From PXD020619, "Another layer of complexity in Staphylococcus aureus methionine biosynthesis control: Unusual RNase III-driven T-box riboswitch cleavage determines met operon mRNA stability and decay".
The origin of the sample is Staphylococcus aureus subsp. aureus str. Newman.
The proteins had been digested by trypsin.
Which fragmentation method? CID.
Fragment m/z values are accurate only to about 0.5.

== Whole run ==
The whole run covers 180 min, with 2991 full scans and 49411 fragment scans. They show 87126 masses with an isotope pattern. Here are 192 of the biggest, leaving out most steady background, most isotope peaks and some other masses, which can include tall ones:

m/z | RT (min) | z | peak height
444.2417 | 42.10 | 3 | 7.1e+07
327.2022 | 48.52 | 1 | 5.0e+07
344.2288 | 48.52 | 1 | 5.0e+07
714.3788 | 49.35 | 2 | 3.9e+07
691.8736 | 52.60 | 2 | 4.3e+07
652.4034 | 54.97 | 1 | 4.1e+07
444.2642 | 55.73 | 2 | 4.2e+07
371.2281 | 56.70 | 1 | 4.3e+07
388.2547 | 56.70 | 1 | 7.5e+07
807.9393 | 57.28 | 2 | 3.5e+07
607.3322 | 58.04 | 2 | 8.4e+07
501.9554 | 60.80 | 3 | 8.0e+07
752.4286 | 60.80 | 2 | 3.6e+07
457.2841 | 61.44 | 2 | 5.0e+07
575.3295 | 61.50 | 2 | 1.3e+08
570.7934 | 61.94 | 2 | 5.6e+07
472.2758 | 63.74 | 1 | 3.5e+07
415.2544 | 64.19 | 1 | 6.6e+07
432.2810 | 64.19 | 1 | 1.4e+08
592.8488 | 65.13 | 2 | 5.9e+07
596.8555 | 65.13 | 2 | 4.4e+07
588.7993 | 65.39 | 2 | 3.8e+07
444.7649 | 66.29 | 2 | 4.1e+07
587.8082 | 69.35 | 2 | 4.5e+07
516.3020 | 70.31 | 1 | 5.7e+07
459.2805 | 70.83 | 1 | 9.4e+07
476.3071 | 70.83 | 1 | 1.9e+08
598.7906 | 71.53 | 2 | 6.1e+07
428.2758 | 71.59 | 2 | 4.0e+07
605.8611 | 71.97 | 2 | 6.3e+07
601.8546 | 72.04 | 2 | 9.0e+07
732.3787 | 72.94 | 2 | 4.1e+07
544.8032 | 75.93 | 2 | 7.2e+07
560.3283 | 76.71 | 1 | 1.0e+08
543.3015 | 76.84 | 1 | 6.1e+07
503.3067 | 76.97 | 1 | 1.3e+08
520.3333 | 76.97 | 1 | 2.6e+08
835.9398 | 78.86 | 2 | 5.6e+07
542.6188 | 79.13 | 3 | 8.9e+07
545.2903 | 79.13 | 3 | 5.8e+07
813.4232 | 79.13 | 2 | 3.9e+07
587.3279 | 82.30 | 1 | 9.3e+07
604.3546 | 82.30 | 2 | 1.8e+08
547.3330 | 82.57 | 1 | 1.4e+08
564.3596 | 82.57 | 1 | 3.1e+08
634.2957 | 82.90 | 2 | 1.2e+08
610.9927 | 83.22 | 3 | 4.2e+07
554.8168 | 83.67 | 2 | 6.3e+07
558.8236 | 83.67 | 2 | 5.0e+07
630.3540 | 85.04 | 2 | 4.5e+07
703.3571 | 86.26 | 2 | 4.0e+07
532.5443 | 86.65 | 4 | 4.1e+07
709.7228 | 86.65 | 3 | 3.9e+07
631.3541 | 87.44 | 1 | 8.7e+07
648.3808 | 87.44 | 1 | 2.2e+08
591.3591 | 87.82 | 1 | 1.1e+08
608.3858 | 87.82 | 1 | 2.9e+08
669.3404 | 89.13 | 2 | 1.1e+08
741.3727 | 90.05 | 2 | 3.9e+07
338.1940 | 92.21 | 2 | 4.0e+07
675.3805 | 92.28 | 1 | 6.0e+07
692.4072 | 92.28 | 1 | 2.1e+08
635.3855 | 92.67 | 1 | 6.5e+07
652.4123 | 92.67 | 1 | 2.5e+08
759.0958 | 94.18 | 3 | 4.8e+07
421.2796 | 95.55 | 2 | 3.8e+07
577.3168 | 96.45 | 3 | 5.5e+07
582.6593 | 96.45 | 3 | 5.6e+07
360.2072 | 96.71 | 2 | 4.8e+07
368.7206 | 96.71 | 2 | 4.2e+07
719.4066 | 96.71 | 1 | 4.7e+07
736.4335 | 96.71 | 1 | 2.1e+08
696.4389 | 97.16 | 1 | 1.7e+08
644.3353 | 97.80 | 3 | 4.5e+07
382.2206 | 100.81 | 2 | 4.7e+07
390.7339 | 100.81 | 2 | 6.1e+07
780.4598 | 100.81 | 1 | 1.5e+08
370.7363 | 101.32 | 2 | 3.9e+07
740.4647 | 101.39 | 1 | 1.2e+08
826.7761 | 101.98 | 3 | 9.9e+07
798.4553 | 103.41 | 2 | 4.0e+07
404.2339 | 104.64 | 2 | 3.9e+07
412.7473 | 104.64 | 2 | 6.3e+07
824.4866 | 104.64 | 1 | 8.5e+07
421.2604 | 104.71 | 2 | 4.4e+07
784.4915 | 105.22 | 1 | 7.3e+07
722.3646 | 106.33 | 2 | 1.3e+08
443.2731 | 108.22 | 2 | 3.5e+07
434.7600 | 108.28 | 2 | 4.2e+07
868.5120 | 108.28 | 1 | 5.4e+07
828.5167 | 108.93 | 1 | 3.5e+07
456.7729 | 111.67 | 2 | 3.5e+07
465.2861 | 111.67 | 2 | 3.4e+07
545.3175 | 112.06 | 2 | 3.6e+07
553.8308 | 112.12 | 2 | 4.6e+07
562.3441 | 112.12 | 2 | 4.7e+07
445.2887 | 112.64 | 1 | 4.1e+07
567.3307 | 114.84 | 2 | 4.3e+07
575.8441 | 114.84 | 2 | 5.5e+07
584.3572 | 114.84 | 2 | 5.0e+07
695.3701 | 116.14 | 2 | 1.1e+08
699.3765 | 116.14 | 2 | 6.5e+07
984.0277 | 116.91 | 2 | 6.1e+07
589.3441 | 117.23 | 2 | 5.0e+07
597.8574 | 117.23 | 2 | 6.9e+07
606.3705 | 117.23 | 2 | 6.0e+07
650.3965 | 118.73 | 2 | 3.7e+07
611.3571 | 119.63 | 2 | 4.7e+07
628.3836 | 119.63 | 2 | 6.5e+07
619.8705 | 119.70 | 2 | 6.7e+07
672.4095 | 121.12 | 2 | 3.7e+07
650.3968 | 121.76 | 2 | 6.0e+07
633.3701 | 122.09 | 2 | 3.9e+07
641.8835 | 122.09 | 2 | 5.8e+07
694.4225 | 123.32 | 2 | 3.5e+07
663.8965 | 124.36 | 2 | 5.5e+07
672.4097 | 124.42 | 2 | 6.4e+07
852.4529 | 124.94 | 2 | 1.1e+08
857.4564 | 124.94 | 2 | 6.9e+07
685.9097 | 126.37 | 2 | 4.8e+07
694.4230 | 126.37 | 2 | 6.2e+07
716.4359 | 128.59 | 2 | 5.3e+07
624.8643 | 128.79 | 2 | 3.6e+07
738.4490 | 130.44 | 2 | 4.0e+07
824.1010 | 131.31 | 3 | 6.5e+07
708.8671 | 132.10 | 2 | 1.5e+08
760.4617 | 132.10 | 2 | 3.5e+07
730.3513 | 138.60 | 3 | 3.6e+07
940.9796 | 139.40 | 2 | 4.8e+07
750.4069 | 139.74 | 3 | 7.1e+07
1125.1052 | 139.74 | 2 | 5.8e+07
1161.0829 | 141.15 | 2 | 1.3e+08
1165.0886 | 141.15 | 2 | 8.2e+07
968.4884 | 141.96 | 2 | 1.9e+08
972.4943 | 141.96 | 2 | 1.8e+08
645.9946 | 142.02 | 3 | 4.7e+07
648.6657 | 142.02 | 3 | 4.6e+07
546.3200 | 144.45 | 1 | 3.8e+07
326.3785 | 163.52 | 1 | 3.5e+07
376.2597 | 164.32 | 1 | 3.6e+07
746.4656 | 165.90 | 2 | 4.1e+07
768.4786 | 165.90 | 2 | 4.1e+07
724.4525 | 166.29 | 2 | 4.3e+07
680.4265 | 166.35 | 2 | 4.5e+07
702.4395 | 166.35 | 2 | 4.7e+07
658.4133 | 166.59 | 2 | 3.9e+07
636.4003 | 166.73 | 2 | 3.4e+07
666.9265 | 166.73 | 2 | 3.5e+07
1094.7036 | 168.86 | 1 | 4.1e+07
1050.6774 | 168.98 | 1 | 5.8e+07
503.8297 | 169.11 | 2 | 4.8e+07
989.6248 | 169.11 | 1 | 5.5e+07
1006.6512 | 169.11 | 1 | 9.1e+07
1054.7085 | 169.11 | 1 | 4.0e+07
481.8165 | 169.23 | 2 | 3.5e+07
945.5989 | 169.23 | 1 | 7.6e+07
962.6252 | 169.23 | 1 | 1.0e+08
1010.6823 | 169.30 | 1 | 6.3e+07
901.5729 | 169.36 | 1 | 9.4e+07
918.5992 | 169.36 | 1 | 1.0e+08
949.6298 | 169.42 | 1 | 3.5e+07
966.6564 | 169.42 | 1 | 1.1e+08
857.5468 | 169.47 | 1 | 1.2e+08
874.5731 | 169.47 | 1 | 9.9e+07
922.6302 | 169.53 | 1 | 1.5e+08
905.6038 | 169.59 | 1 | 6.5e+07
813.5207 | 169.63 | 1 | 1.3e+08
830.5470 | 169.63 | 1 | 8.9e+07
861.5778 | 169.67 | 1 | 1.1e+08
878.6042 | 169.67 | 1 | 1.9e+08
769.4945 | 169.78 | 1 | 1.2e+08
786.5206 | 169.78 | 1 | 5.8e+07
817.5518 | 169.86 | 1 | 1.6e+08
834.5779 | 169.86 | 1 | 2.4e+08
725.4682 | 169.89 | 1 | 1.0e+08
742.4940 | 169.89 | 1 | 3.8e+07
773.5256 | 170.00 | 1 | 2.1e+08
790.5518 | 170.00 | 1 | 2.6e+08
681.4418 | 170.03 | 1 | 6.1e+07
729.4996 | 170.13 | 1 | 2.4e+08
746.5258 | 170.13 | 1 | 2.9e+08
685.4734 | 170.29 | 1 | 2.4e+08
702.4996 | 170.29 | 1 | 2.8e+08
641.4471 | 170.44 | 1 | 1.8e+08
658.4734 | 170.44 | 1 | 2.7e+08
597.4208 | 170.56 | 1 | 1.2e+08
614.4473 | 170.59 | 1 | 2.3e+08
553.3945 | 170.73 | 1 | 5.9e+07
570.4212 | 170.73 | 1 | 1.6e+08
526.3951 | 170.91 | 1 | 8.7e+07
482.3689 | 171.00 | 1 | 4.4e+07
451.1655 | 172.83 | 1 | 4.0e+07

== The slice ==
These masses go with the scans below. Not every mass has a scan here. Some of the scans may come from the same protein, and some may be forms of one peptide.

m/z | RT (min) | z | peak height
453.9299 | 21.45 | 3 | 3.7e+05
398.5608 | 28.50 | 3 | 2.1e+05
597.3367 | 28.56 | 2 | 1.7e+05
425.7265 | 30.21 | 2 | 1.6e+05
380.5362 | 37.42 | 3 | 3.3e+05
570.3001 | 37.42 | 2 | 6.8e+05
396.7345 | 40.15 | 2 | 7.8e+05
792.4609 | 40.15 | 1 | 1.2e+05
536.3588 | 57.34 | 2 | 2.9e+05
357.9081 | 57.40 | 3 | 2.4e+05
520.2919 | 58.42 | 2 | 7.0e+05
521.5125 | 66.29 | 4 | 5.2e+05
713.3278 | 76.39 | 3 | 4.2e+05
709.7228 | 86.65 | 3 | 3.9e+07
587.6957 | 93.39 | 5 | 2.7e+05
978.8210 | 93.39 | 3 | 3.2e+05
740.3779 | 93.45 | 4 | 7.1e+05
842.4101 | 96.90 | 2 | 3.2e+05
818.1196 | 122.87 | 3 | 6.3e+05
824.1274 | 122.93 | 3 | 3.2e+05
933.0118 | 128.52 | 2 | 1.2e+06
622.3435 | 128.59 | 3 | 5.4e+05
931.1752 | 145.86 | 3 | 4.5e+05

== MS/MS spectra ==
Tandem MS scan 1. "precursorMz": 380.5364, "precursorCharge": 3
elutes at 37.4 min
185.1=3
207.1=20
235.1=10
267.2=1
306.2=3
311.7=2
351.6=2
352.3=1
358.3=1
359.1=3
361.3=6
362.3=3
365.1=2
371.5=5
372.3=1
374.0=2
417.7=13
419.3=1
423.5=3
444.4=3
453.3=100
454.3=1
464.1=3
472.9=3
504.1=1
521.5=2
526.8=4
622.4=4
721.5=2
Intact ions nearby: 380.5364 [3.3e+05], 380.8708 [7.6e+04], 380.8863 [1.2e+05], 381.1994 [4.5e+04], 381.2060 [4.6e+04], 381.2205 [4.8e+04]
Ion assignments: y6 622.4, y6^2 311.7, y7 +V 721.5, y8^2 +L 417.7, y9^2 +A 453.3, y10^2 +F 526.8, b2 +SF 235.1, b3 +A 306.2, y9-18^2 444.4, a2 207.1
Putative peptide: SFALVGGEHSK[Label:13C(6)15N(2)] (confidence 99%)
Source protein: Catabolite control protein A (ccpA, P67655)

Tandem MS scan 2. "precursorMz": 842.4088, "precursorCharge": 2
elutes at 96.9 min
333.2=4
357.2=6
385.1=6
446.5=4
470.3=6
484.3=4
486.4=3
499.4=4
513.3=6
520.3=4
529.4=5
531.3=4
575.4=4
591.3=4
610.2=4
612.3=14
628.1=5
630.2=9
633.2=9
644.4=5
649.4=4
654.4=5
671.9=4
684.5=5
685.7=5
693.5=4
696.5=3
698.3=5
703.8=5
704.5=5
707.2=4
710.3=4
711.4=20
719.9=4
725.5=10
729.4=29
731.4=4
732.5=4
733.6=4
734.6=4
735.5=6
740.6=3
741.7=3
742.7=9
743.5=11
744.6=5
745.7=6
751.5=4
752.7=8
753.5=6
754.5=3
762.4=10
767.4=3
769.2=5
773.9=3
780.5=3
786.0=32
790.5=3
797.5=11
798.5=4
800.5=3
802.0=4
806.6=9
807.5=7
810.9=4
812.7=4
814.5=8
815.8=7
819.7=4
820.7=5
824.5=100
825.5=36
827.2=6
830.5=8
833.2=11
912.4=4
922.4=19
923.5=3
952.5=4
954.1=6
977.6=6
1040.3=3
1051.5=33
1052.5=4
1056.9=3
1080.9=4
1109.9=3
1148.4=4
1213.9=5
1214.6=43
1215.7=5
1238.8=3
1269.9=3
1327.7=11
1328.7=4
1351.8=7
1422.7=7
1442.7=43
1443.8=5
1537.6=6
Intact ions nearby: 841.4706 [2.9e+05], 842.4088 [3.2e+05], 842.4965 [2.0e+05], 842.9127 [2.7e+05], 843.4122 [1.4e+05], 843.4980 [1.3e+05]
Ion assignments: y3 +ADK 333.2, y5 +EI 575.4, y6 +E 704.5, y8 +SM 922.4, y9 +E 1051.5, y10 +Y 1214.6, y11 +I 1327.7, y12 +D 1442.7, y13^2 +K 786.0, b3 +IKD 357.2, b4 +I 470.3, b5 +Y 633.2, b6 +E 762.4, b11 1351.8, b12 +A 1422.7, a6 734.6, a8 952.5, precursor-18^2 833.2, y8 iso1 923.5, y9 iso1 1052.5, y10 iso1 1215.7, y11 iso1 1328.7, y12 iso1 1443.8
Putative peptide: IKDIYESMEEIADK (confidence 99%)
Source protein: Uncharacterized protein (NWMN_0632, A0A0H3K7D8)

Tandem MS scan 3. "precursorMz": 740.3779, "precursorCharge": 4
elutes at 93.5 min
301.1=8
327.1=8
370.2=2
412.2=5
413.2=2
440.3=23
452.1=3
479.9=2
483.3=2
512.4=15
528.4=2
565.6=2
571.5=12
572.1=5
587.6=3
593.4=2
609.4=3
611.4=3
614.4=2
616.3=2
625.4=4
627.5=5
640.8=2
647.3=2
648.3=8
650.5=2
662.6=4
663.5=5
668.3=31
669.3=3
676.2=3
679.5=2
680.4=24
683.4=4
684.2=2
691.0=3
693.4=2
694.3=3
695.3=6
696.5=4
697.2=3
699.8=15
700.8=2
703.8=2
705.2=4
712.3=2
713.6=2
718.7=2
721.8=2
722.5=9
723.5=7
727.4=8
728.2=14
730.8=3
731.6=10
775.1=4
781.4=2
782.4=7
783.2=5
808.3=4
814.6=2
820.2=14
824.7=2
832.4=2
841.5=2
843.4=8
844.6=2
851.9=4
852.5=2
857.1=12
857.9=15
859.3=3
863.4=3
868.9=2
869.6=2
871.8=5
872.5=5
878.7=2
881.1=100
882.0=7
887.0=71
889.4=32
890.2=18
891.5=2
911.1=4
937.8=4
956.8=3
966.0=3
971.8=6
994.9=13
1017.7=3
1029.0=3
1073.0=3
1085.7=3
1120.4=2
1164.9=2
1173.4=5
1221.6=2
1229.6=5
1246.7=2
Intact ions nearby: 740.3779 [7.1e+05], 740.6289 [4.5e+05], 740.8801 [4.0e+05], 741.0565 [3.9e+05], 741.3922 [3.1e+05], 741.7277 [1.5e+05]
Ion assignments: y7 843.4, y9 +EI 1085.7, y14^2 857.1, y21^3 820.2, y22^3 +I 857.9, y23^3 +S 887.0, b2 +YH 301.1, b5 +SII 614.4, b17^3 668.3, b6-18 683.4, b13-18^2 or b13-17^2 728.2, b6-18 iso1 684.2, y7 iso1 844.6
Putative peptide: YHSIISNSDNDPEK[Label:13C(6)15N(2)]EK[Label:13C(6)15N(2)]EIFNNLLSK[Label:13C(6)15N(2)] (confidence 99%)
Source protein: Catabolite control protein A (ccpA, P67655)

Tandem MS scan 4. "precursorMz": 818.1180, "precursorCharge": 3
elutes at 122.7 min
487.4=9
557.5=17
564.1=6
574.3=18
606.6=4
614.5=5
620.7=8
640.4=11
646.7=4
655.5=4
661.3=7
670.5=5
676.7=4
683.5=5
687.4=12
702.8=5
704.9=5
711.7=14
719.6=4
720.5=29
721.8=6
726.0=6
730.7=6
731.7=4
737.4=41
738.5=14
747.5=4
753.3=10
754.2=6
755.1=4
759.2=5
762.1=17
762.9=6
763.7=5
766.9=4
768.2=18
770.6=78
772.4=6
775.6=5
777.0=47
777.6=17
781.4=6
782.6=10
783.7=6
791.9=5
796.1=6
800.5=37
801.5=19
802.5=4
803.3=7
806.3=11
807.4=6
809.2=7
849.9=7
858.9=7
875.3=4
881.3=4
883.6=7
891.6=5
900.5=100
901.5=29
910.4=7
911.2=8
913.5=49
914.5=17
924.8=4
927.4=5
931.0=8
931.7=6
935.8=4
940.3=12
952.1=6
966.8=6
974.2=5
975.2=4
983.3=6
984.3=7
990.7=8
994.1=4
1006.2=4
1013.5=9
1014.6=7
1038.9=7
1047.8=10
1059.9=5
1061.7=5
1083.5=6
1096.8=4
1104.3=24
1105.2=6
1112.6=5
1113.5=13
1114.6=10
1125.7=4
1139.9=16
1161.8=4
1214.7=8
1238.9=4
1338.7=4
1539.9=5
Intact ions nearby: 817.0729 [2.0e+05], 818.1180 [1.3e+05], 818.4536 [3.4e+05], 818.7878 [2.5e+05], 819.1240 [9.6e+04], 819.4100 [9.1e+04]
Ion assignments: y4 487.4, y5 +S 574.3, y6 +Y 737.4, y7 +Y 900.5, y8 +I 1013.5, y10 +SN 1214.7, y13 +PDI 1539.9, y13^2 770.6, y19^2 1061.7, b7 687.4, b8 +I 800.5, b9 +I 913.5, b11 +PD 1125.7, b14^2 +ISN 720.5, b15^2 +I 777.0, b17^2 +YY 940.3, b19^2 +SQ 1047.8, b20^2 +L 1104.3, b21^2 +A 1139.9, y6 iso1 738.5, b8 iso1 801.5, y7 iso1 901.5, b9 iso1 914.5, y8 iso1 1014.6
Putative peptide: KTTTVGVIIPDISNIYYSQLAR (confidence 99%)
Source protein: Catabolite control protein A (ccpA, P67655)

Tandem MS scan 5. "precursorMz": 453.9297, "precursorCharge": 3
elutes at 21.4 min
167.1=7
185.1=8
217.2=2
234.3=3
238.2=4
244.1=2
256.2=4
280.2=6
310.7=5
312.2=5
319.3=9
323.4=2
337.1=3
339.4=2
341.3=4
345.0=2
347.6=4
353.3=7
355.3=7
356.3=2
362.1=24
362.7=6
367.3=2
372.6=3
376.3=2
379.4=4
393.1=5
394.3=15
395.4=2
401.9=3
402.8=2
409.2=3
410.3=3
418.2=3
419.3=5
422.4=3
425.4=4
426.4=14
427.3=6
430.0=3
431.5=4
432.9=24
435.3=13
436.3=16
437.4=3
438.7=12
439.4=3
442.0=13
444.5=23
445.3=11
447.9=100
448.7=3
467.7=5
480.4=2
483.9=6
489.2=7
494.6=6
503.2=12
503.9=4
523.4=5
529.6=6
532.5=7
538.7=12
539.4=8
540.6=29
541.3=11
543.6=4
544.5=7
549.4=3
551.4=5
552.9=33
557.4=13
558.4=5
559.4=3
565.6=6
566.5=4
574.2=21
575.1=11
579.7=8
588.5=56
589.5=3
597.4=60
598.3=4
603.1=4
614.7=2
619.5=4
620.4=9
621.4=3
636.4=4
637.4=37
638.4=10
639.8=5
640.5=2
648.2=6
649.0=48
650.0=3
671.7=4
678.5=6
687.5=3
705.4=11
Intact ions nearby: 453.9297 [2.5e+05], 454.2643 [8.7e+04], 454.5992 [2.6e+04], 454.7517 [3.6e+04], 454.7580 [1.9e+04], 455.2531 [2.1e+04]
Ion assignments: y1 +R[Label:13C(6)15N(4)] 185.1, y2 +A 256.2, y3 +V 355.3, y4 +A 426.4, y6 +PN 637.4, y6^2 319.3, y10^2 597.4, b2 +R[Label:13C(6)15N(4)]L 280.2, b3 +N 394.3, b4 +Y 557.4, b8^2 503.2, b9^2 +V 552.9, b10^2 +A 588.5, y6-17 620.4, b4-18 539.4, b5-18 705.4, precursor-18^3 447.9, y3 iso1 356.3, b3 iso1 395.4, b4 iso1 558.4, y6-17 iso1 621.4, y6 iso1 638.4
Putative peptide: R[Label:13C(6)15N(4)]LNYR[Label:13C(6)15N(4)]PNAVAR[Label:13C(6)15N(4)] (confidence 99%)
Source protein: Catabolite control protein A (ccpA, P67655)

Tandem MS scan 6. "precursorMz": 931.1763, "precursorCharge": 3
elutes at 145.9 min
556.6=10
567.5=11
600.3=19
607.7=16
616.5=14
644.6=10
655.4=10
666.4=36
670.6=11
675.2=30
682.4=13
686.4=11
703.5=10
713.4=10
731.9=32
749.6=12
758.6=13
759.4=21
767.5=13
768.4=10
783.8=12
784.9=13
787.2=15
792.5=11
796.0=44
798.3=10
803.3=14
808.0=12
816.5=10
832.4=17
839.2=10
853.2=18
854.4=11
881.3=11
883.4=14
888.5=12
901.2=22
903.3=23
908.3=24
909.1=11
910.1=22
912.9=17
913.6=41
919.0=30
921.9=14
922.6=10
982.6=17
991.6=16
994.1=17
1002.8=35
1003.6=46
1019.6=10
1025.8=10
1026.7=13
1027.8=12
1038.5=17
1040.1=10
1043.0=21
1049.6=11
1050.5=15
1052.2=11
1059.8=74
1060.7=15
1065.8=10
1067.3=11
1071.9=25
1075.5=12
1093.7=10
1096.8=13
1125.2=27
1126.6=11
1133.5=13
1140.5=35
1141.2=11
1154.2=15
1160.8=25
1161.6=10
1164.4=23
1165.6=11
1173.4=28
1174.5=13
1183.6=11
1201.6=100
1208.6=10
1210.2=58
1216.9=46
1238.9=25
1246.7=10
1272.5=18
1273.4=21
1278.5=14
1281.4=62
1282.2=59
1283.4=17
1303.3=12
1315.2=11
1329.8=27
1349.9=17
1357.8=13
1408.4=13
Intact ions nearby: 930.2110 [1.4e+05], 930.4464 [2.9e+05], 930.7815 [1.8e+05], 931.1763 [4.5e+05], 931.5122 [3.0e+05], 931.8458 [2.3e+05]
Ion assignments: y6 600.3, y7 +I 713.4, y9 +YD 991.6, y11 +PL 1201.6, y12 +Q 1329.8, b12^2 675.2, b13^2 +I 731.9, b14^2 +Q 796.0, b16^2 +PL 901.2, b17^2 +Y 982.6, b18^2 +D 1040.1, b19^2 +I 1096.8, b20^2 +G 1125.2, b22^2 +AV 1210.2, b23^2 +G 1238.9, b12-18^2 666.4
Putative peptide: LVEMVR[Label:13C(6)15N(4)]PQLSSVIQPLYDIGAVGMR[Label:13C(6)15N(4)] (confidence 99%)
Source protein: Catabolite control protein A (ccpA, P67655)

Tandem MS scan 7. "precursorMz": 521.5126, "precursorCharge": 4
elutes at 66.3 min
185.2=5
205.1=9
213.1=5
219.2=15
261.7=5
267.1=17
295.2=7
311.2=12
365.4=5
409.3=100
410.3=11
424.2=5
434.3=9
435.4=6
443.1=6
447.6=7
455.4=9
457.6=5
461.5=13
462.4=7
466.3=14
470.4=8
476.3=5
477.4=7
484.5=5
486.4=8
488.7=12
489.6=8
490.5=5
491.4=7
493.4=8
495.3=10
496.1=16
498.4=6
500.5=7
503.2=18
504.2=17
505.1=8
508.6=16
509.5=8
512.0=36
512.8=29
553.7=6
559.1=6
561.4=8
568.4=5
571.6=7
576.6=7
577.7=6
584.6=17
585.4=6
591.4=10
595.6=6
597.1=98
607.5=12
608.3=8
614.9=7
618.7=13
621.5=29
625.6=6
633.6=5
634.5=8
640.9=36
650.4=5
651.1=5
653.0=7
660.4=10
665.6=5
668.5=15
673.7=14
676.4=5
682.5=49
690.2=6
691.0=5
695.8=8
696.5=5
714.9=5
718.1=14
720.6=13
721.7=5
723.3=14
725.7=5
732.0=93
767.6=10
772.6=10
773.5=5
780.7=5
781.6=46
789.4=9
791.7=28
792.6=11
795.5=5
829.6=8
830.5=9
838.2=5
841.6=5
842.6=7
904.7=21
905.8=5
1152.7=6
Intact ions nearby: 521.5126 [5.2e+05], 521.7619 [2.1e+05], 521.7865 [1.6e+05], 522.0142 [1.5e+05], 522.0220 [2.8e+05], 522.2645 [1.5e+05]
Ion assignments: y5 621.5, y6 +V 720.6, y8^2 +PN 466.3, y10^2 +EE 595.6, y13^2 +EKI 780.7, y15^3 +ND 597.1, y16^3 +M 640.9, b8^2 512.0, b9 +E 1152.7, b11^2 +PN 682.5, b12^2 +V 732.0, b13^2 +V 781.6, b13-18^2 772.6, a2 267.1, y3^2 or b3^2 205.1, b3 or y3 409.3, y6 iso1 721.7
Putative peptide: YMNDEKIEEPNVVLPHR (confidence 99%)
Source protein: Catabolite control protein A (ccpA, P67655)

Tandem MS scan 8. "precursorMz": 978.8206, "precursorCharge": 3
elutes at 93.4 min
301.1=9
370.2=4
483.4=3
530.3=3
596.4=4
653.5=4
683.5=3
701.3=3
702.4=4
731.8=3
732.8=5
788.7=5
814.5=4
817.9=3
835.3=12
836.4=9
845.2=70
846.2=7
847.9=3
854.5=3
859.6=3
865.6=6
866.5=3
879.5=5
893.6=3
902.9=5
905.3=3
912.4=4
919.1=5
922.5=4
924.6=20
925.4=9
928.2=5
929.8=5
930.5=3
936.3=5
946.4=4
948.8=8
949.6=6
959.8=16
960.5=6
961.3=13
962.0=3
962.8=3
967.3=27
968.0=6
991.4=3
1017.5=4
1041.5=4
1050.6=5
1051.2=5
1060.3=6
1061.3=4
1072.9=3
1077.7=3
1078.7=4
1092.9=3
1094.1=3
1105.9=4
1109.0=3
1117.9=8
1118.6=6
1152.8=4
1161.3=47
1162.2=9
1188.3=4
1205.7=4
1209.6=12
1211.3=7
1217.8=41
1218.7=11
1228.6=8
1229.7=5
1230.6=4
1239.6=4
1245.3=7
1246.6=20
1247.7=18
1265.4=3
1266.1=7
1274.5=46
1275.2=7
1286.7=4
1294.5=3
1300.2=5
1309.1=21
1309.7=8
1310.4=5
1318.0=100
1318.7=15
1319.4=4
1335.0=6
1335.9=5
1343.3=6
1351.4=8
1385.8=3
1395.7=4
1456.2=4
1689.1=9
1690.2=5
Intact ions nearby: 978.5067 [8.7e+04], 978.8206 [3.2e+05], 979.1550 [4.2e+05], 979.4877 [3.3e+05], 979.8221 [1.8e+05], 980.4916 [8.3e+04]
Ion assignments: y7 835.3, y9 +EI 1077.7, y10 +K 1205.7, y14 1689.1, y14^2 845.2, y16^2 +ND 959.8, y19^2 +NSD 1117.9, y20^2 +S 1161.3, y21^2 +I 1217.8, y22^2 +I 1274.5, y23^2 +S 1318.0, b2 +YH 301.1, b6 701.3, b9 +NSD 1017.5, b11 +ND 1246.6, b15^2 865.6, b18^2 +KEI 1050.6, b3-18 370.2, b6-18 683.5, y23-18^2 or y23-17^2 1309.1, b11 iso1 1247.7, y14 iso1 1690.2
Putative peptide: YHSIISNSDNDPEKEKEIFNNLLSK (confidence 99%)
Source protein: Catabolite control protein A (ccpA, P67655)

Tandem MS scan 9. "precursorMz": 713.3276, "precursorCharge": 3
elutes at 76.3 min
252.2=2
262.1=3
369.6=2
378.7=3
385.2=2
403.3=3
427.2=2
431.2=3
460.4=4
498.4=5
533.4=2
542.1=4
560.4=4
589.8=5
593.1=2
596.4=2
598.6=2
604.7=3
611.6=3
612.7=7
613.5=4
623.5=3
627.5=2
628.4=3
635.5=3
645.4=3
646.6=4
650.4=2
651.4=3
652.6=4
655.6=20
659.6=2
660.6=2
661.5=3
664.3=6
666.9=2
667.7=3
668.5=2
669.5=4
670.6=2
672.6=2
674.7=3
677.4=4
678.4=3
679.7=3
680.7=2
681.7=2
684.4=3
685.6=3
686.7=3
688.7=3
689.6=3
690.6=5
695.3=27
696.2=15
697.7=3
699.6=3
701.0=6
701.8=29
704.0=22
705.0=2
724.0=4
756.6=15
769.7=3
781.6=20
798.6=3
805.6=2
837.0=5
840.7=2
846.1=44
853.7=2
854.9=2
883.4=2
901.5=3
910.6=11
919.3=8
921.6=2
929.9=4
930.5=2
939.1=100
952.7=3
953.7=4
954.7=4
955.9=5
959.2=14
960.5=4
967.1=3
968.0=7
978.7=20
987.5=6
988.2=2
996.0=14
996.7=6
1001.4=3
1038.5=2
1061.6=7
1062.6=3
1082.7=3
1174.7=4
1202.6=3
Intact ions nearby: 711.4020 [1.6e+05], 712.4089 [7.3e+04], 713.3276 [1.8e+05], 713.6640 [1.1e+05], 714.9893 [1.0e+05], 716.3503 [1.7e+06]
Ion assignments: y5 560.4, y6 +V 659.6, y7 +P 756.6, y9 +YY 1082.7, y13^2 781.6, y14^2 +E 846.1, y16^2 +GE 939.1, y17^2 +N 996.0, b2 +FN 262.1, b16-18^2 959.2, y15^2 or b15^2 910.6
Putative peptide: FNGEEDNSYYYPVIKDGK (confidence 99%)
Source protein: Staphopain B (sspB, P0C1S6)

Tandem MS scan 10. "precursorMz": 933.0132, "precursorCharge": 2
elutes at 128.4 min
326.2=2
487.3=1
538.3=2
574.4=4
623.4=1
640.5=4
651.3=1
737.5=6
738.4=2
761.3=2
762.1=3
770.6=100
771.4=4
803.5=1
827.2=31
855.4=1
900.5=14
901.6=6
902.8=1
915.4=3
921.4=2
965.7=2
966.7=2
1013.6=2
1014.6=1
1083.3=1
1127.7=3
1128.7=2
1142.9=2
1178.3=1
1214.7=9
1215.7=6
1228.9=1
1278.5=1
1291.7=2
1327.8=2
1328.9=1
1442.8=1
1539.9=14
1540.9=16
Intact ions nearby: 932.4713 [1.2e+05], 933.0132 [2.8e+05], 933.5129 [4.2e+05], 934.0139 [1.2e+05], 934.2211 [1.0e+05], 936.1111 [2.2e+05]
Against scan 4, the neutral mass is about 587.32 Da lighter. The peaks in common include scan 4's y4, y5, y6, y7, y8, y10, y13 and y13^2.
Ion assignments: y4 487.3, y5 +S 574.4, y6 +Y 737.5, y7 +Y 900.5, y8 +I 1013.6, y9 +N 1127.7, y10 +S 1214.7, y13 +PDI 1539.9, y13^2 770.6, y14^2 +I 827.2, b9 965.7, b11 +YY 1291.7, y13-18^2 761.3, y7 iso1 901.6, y8 iso1 1014.6, y10 iso1 1215.7, y13 iso1 1540.9
Putative peptide: VIIPDISNIYYSQLAR (confidence 99%)
Source protein: Catabolite control protein A (ccpA, P67655)

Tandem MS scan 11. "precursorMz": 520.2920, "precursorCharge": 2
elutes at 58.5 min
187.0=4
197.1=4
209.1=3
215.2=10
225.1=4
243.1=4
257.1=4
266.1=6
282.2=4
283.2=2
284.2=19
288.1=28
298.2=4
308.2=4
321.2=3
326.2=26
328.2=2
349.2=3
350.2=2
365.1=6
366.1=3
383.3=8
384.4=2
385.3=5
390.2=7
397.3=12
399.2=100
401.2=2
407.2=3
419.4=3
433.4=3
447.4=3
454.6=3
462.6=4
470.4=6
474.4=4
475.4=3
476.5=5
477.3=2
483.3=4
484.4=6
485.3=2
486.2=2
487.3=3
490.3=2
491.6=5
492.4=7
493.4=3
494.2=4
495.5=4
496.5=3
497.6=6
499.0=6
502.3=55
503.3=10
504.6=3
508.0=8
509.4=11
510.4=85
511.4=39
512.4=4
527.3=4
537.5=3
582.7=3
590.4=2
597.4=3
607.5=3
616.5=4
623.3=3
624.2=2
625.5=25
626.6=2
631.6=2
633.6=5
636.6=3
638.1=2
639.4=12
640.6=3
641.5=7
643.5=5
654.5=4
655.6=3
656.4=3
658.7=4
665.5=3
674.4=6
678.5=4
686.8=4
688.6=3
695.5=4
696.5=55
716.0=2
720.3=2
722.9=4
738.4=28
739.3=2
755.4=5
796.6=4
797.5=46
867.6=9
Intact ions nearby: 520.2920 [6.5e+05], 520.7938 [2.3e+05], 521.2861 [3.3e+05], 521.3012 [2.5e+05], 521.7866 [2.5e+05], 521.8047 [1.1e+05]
Ion assignments: y2 +EK[Label:13C(6)15N(2)] 284.2, y3 +I 397.3, y4 +L 510.4, y5 +E 639.4, y6 +G 696.5, y7 +T 797.5, y7^2 399.2, b2 +EI 243.1, b4 +TG 401.2, b6 +EL 643.5, b2-18 225.1, b3-18 326.2, b4-18 383.3, b6-18 625.5, b7-18 738.4, b8-18 867.6, a2 215.2, b4-18 iso1 384.4, b6-18 iso1 626.6, y5 iso1 640.6, b7-18 iso1 739.3
Putative peptide: EITGELIEK[Label:13C(6)15N(2)] (confidence 99%)
Source protein: Catabolite control protein A (ccpA, P67655)

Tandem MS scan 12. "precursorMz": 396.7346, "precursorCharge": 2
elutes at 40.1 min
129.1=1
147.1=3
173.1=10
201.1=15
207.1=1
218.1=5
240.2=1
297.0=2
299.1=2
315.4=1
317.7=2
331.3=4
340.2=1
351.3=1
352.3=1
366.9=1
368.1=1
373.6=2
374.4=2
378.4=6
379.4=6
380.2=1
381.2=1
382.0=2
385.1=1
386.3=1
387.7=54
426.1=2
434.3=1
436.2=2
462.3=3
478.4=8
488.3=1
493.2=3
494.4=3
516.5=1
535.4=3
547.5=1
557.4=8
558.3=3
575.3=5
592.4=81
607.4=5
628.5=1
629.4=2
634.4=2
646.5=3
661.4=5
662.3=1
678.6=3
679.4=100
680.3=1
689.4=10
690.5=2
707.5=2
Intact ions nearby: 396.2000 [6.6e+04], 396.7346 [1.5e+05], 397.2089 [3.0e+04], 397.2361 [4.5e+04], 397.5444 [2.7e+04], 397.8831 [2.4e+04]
Ion assignments: y1 +K 147.1, y2 +A 218.1, y3 +I 331.3, y4 +F 478.4, y5 +N 592.4, y6 +S 679.4, b2 +IS 201.1, b4 +NF 462.3, y6-18 661.4, b5-18 557.4, b6-17 629.4, a2 173.1, precursor-18^2 387.7, y6 iso1 680.3
Putative peptide: ISNFIAK (confidence 99%)
Source protein: Staphopain B (sspB, P0C1S6)

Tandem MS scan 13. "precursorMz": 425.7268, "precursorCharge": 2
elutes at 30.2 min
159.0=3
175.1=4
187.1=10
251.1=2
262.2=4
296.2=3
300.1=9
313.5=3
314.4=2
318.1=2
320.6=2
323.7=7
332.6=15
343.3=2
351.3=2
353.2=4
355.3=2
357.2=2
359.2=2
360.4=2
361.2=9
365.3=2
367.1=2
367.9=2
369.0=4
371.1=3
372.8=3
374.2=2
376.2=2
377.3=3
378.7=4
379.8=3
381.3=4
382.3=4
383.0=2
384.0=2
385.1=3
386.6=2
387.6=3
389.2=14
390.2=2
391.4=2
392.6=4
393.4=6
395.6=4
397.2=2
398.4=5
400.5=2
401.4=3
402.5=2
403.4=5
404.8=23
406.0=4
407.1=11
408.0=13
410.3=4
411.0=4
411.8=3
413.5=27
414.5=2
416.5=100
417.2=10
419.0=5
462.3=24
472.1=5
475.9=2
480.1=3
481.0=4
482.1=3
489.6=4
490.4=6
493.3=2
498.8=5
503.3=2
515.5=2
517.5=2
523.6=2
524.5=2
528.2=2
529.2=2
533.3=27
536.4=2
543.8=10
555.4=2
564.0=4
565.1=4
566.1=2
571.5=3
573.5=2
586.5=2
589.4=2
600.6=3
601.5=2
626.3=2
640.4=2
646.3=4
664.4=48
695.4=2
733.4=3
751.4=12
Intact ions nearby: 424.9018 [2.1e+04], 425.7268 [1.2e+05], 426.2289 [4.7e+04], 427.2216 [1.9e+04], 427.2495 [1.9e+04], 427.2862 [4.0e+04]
Ion assignments: y1 +R 175.1, y2 +S 262.2, y3 +V 361.2, y4 +T 462.3, y5 +A 533.3, y6 +M 664.4, y6^2 332.6, y7 +S 751.4, b2 +VS 187.1, b3 +M 318.1, b4 +A 389.2, y6-18 646.3, y7-18 733.4, b3-18 300.1, precursor-18^2 416.5, b4 iso1 390.2
Putative peptide: VSMATVSR (confidence 99%)
Source protein: Catabolite control protein A (ccpA, P67655)

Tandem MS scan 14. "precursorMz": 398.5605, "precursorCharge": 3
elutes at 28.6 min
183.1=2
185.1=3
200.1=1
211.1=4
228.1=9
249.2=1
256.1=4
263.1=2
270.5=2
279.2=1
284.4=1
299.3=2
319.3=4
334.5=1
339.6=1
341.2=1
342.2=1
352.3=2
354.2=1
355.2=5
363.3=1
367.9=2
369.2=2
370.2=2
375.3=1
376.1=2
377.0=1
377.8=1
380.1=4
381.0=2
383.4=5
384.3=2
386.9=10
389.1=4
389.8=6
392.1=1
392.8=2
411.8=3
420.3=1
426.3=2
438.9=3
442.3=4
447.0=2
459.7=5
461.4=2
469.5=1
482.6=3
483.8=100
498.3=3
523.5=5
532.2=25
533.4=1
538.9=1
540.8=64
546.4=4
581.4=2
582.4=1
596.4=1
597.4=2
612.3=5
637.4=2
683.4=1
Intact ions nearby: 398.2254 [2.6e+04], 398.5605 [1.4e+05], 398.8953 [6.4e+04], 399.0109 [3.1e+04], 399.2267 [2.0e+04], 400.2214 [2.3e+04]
Against scan 5, the neutral mass is about 166.11 Da lighter. The peaks in common include scan 5's y1, y2 and y3. Shifted by that mass: scan 5's b3 to 228.1 (b2 here).
Ion assignments: y1 +R[Label:13C(6)15N(4)] 185.1, y2 +A 256.1, y3 +V 355.2, y8^2 483.8, y9^2 +N 540.8, b2 +LN 228.1, b2-17 211.1, y9-17^2 or y9-18^2 532.2
Putative peptide: LNYR[Label:13C(6)15N(4)]PNAVAR[Label:13C(6)15N(4)] (confidence 99%)
Source protein: Catabolite control protein A (ccpA, P67655)

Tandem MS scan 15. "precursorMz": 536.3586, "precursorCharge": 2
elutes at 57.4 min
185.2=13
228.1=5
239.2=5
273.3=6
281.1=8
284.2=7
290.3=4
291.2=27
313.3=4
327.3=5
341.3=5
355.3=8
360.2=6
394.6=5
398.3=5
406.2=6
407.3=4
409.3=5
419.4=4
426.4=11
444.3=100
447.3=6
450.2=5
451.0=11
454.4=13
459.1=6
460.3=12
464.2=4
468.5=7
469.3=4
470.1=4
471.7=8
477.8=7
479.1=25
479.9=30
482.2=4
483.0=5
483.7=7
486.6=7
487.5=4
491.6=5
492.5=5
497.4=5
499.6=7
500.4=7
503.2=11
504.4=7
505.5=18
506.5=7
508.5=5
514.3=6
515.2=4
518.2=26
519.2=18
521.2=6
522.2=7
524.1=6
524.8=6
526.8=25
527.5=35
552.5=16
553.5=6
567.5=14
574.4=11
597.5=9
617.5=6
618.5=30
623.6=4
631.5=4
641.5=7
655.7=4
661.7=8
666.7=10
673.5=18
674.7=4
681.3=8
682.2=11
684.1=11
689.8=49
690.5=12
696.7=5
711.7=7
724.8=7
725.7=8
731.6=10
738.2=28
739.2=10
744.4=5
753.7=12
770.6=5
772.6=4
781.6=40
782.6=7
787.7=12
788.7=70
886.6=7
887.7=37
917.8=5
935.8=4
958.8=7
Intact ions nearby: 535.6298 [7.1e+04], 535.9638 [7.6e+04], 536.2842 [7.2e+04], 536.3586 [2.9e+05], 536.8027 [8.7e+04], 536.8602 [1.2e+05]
Ion assignments: y2 +K[Label:13C(6)15N(2)]K[Label:13C(6)15N(2)] 291.2, y4 +VD 505.5, y5 +L 618.5, y6 +L 731.6, y7 +G 788.7, y8 +V 887.7, y8^2 444.3, y9 +A 958.8, y9^2 479.9, b2 +LA 185.2, b3 +V 284.2, b4 +G 341.3, b5 +L 454.4, b6 +L 567.5, b7 +V 666.7, b8 +D 781.6, b9 +K[Label:13C(6)15N(2)] 917.8, y7-18 770.6, a5 426.4, precursor-18^2 527.5, y4 iso1 506.5, b8 iso1 782.6
Putative peptide: LAVGLLVDK[Label:13C(6)15N(2)]K[Label:13C(6)15N(2)] (confidence 99%)
Source protein: Uncharacterized protein (NWMN_0632, A0A0H3K7D8)

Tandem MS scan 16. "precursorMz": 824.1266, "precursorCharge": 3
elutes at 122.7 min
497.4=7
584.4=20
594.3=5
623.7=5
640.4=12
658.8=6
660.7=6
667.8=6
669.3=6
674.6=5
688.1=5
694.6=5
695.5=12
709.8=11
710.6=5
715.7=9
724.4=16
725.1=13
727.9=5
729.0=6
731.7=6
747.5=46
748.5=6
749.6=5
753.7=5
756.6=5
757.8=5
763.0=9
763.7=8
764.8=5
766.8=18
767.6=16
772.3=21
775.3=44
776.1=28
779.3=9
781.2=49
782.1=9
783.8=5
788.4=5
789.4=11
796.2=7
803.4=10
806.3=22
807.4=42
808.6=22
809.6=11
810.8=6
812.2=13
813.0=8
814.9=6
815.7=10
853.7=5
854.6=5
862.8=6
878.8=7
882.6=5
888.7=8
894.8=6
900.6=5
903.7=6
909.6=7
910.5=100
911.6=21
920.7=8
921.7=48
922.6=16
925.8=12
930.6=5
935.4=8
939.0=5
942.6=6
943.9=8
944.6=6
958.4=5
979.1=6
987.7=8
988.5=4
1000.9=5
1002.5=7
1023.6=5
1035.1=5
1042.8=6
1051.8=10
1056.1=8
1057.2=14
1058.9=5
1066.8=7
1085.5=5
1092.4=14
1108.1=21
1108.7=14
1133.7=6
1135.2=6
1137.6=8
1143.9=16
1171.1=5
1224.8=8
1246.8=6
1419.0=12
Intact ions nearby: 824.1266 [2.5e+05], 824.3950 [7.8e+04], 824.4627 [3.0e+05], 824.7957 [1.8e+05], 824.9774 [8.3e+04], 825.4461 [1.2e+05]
Ion assignments: y4 497.4, y5 +S 584.4, y6 +Y 747.5, y7 +Y 910.5, y8 +I 1023.6, y9 +N 1137.6, y10 +S 1224.8, y13^2 +PDI 775.3, y15^2 +II 888.7, y19^2 1066.8, b7 695.5, b9 +II 921.7, b11 +PD 1133.7, b12 +I 1246.8, b14^2 +SN 724.4, b15^2 +I 781.2, b18^2 +YYS 987.7, b19^2 +Q 1051.8, b21^2 +LA 1143.9, b14-18^2 715.7, b15-18^2 772.3, b20^2 or y20-18^2 1108.1, y6 iso1 748.5, y7 iso1 911.6, b9 iso1 922.6
Putative peptide: K[Label:13C(6)15N(2)]TTTVGVIIPDISNIYYSQLAR[Label:13C(6)15N(4)] (confidence 99%)
Source protein: Catabolite control protein A (ccpA, P67655)

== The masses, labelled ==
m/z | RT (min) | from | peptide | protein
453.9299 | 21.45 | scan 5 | R[Label:13C(6)15N(4)]LNYR[Label:13C(6)15N(4)]PNAVAR[Label:13C(6)15N(4)] | ccpA
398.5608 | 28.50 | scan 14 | LNYR[Label:13C(6)15N(4)]PNAVAR[Label:13C(6)15N(4)] | ccpA
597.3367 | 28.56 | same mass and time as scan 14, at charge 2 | LNYR[Label:13C(6)15N(4)]PNAVAR[Label:13C(6)15N(4)] | ccpA
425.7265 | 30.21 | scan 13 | VSMATVSR | ccpA
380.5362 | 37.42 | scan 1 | SFALVGGEHSK[Label:13C(6)15N(2)] | ccpA
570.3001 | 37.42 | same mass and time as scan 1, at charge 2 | SFALVGGEHSK[Label:13C(6)15N(2)] | ccpA
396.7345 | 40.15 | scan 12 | ISNFIAK | sspB
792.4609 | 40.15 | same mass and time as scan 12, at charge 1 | ISNFIAK | sspB
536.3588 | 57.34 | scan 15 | LAVGLLVDK[Label:13C(6)15N(2)]K[Label:13C(6)15N(2)] | Uncharacterized protein (A0A0H3K7D8)
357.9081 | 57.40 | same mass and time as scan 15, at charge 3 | LAVGLLVDK[Label:13C(6)15N(2)]K[Label:13C(6)15N(2)] | Uncharacterized protein (A0A0H3K7D8)
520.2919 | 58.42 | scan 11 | EITGELIEK[Label:13C(6)15N(2)] | ccpA
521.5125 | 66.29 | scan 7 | YMNDEKIEEPNVVLPHR | ccpA
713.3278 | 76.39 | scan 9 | FNGEEDNSYYYPVIKDGK | sspB
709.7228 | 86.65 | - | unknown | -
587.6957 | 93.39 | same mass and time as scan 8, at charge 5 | YHSIISNSDNDPEKEKEIFNNLLSK | ccpA
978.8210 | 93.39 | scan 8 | YHSIISNSDNDPEKEKEIFNNLLSK | ccpA
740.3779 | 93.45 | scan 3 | YHSIISNSDNDPEK[Label:13C(6)15N(2)]EK[Label:13C(6)15N(2)]EIFNNLLSK[Label:13C(6)15N(2)] | ccpA
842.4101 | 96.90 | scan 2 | IKDIYESMEEIADK | Uncharacterized protein (A0A0H3K7D8)
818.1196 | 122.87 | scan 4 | KTTTVGVIIPDISNIYYSQLAR | ccpA
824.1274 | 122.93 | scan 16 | K[Label:13C(6)15N(2)]TTTVGVIIPDISNIYYSQLAR[Label:13C(6)15N(4)] | ccpA
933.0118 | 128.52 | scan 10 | VIIPDISNIYYSQLAR | ccpA
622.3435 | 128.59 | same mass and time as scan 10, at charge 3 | VIIPDISNIYYSQLAR | ccpA
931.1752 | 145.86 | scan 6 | LVEMVR[Label:13C(6)15N(4)]PQLSSVIQPLYDIGAVGMR[Label:13C(6)15N(4)] | ccpA

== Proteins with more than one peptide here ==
- Scans 1, 3, 4, 5, 6, 7, 8, 10, 11, 13, 14 and 16: 10 peptides of Catabolite control protein A (ccpA, P67655). These scans cover residues 14-21, 43-53, 59-80, 91-115, 167-175, 179-189, 276-300 and 305-321 of its 329 residues.
- Scans 2 and 15: 2 peptides of Uncharacterized protein (NWMN_0632, A0A0H3K7D8). These scans cover residues 125-134 and 176-189 of its 205 residues.
- Scans 9 and 12: 2 peptides of Staphopain B (sspB, P0C1S6). These scans cover residues 93-110 and 138-144 of its 393 residues.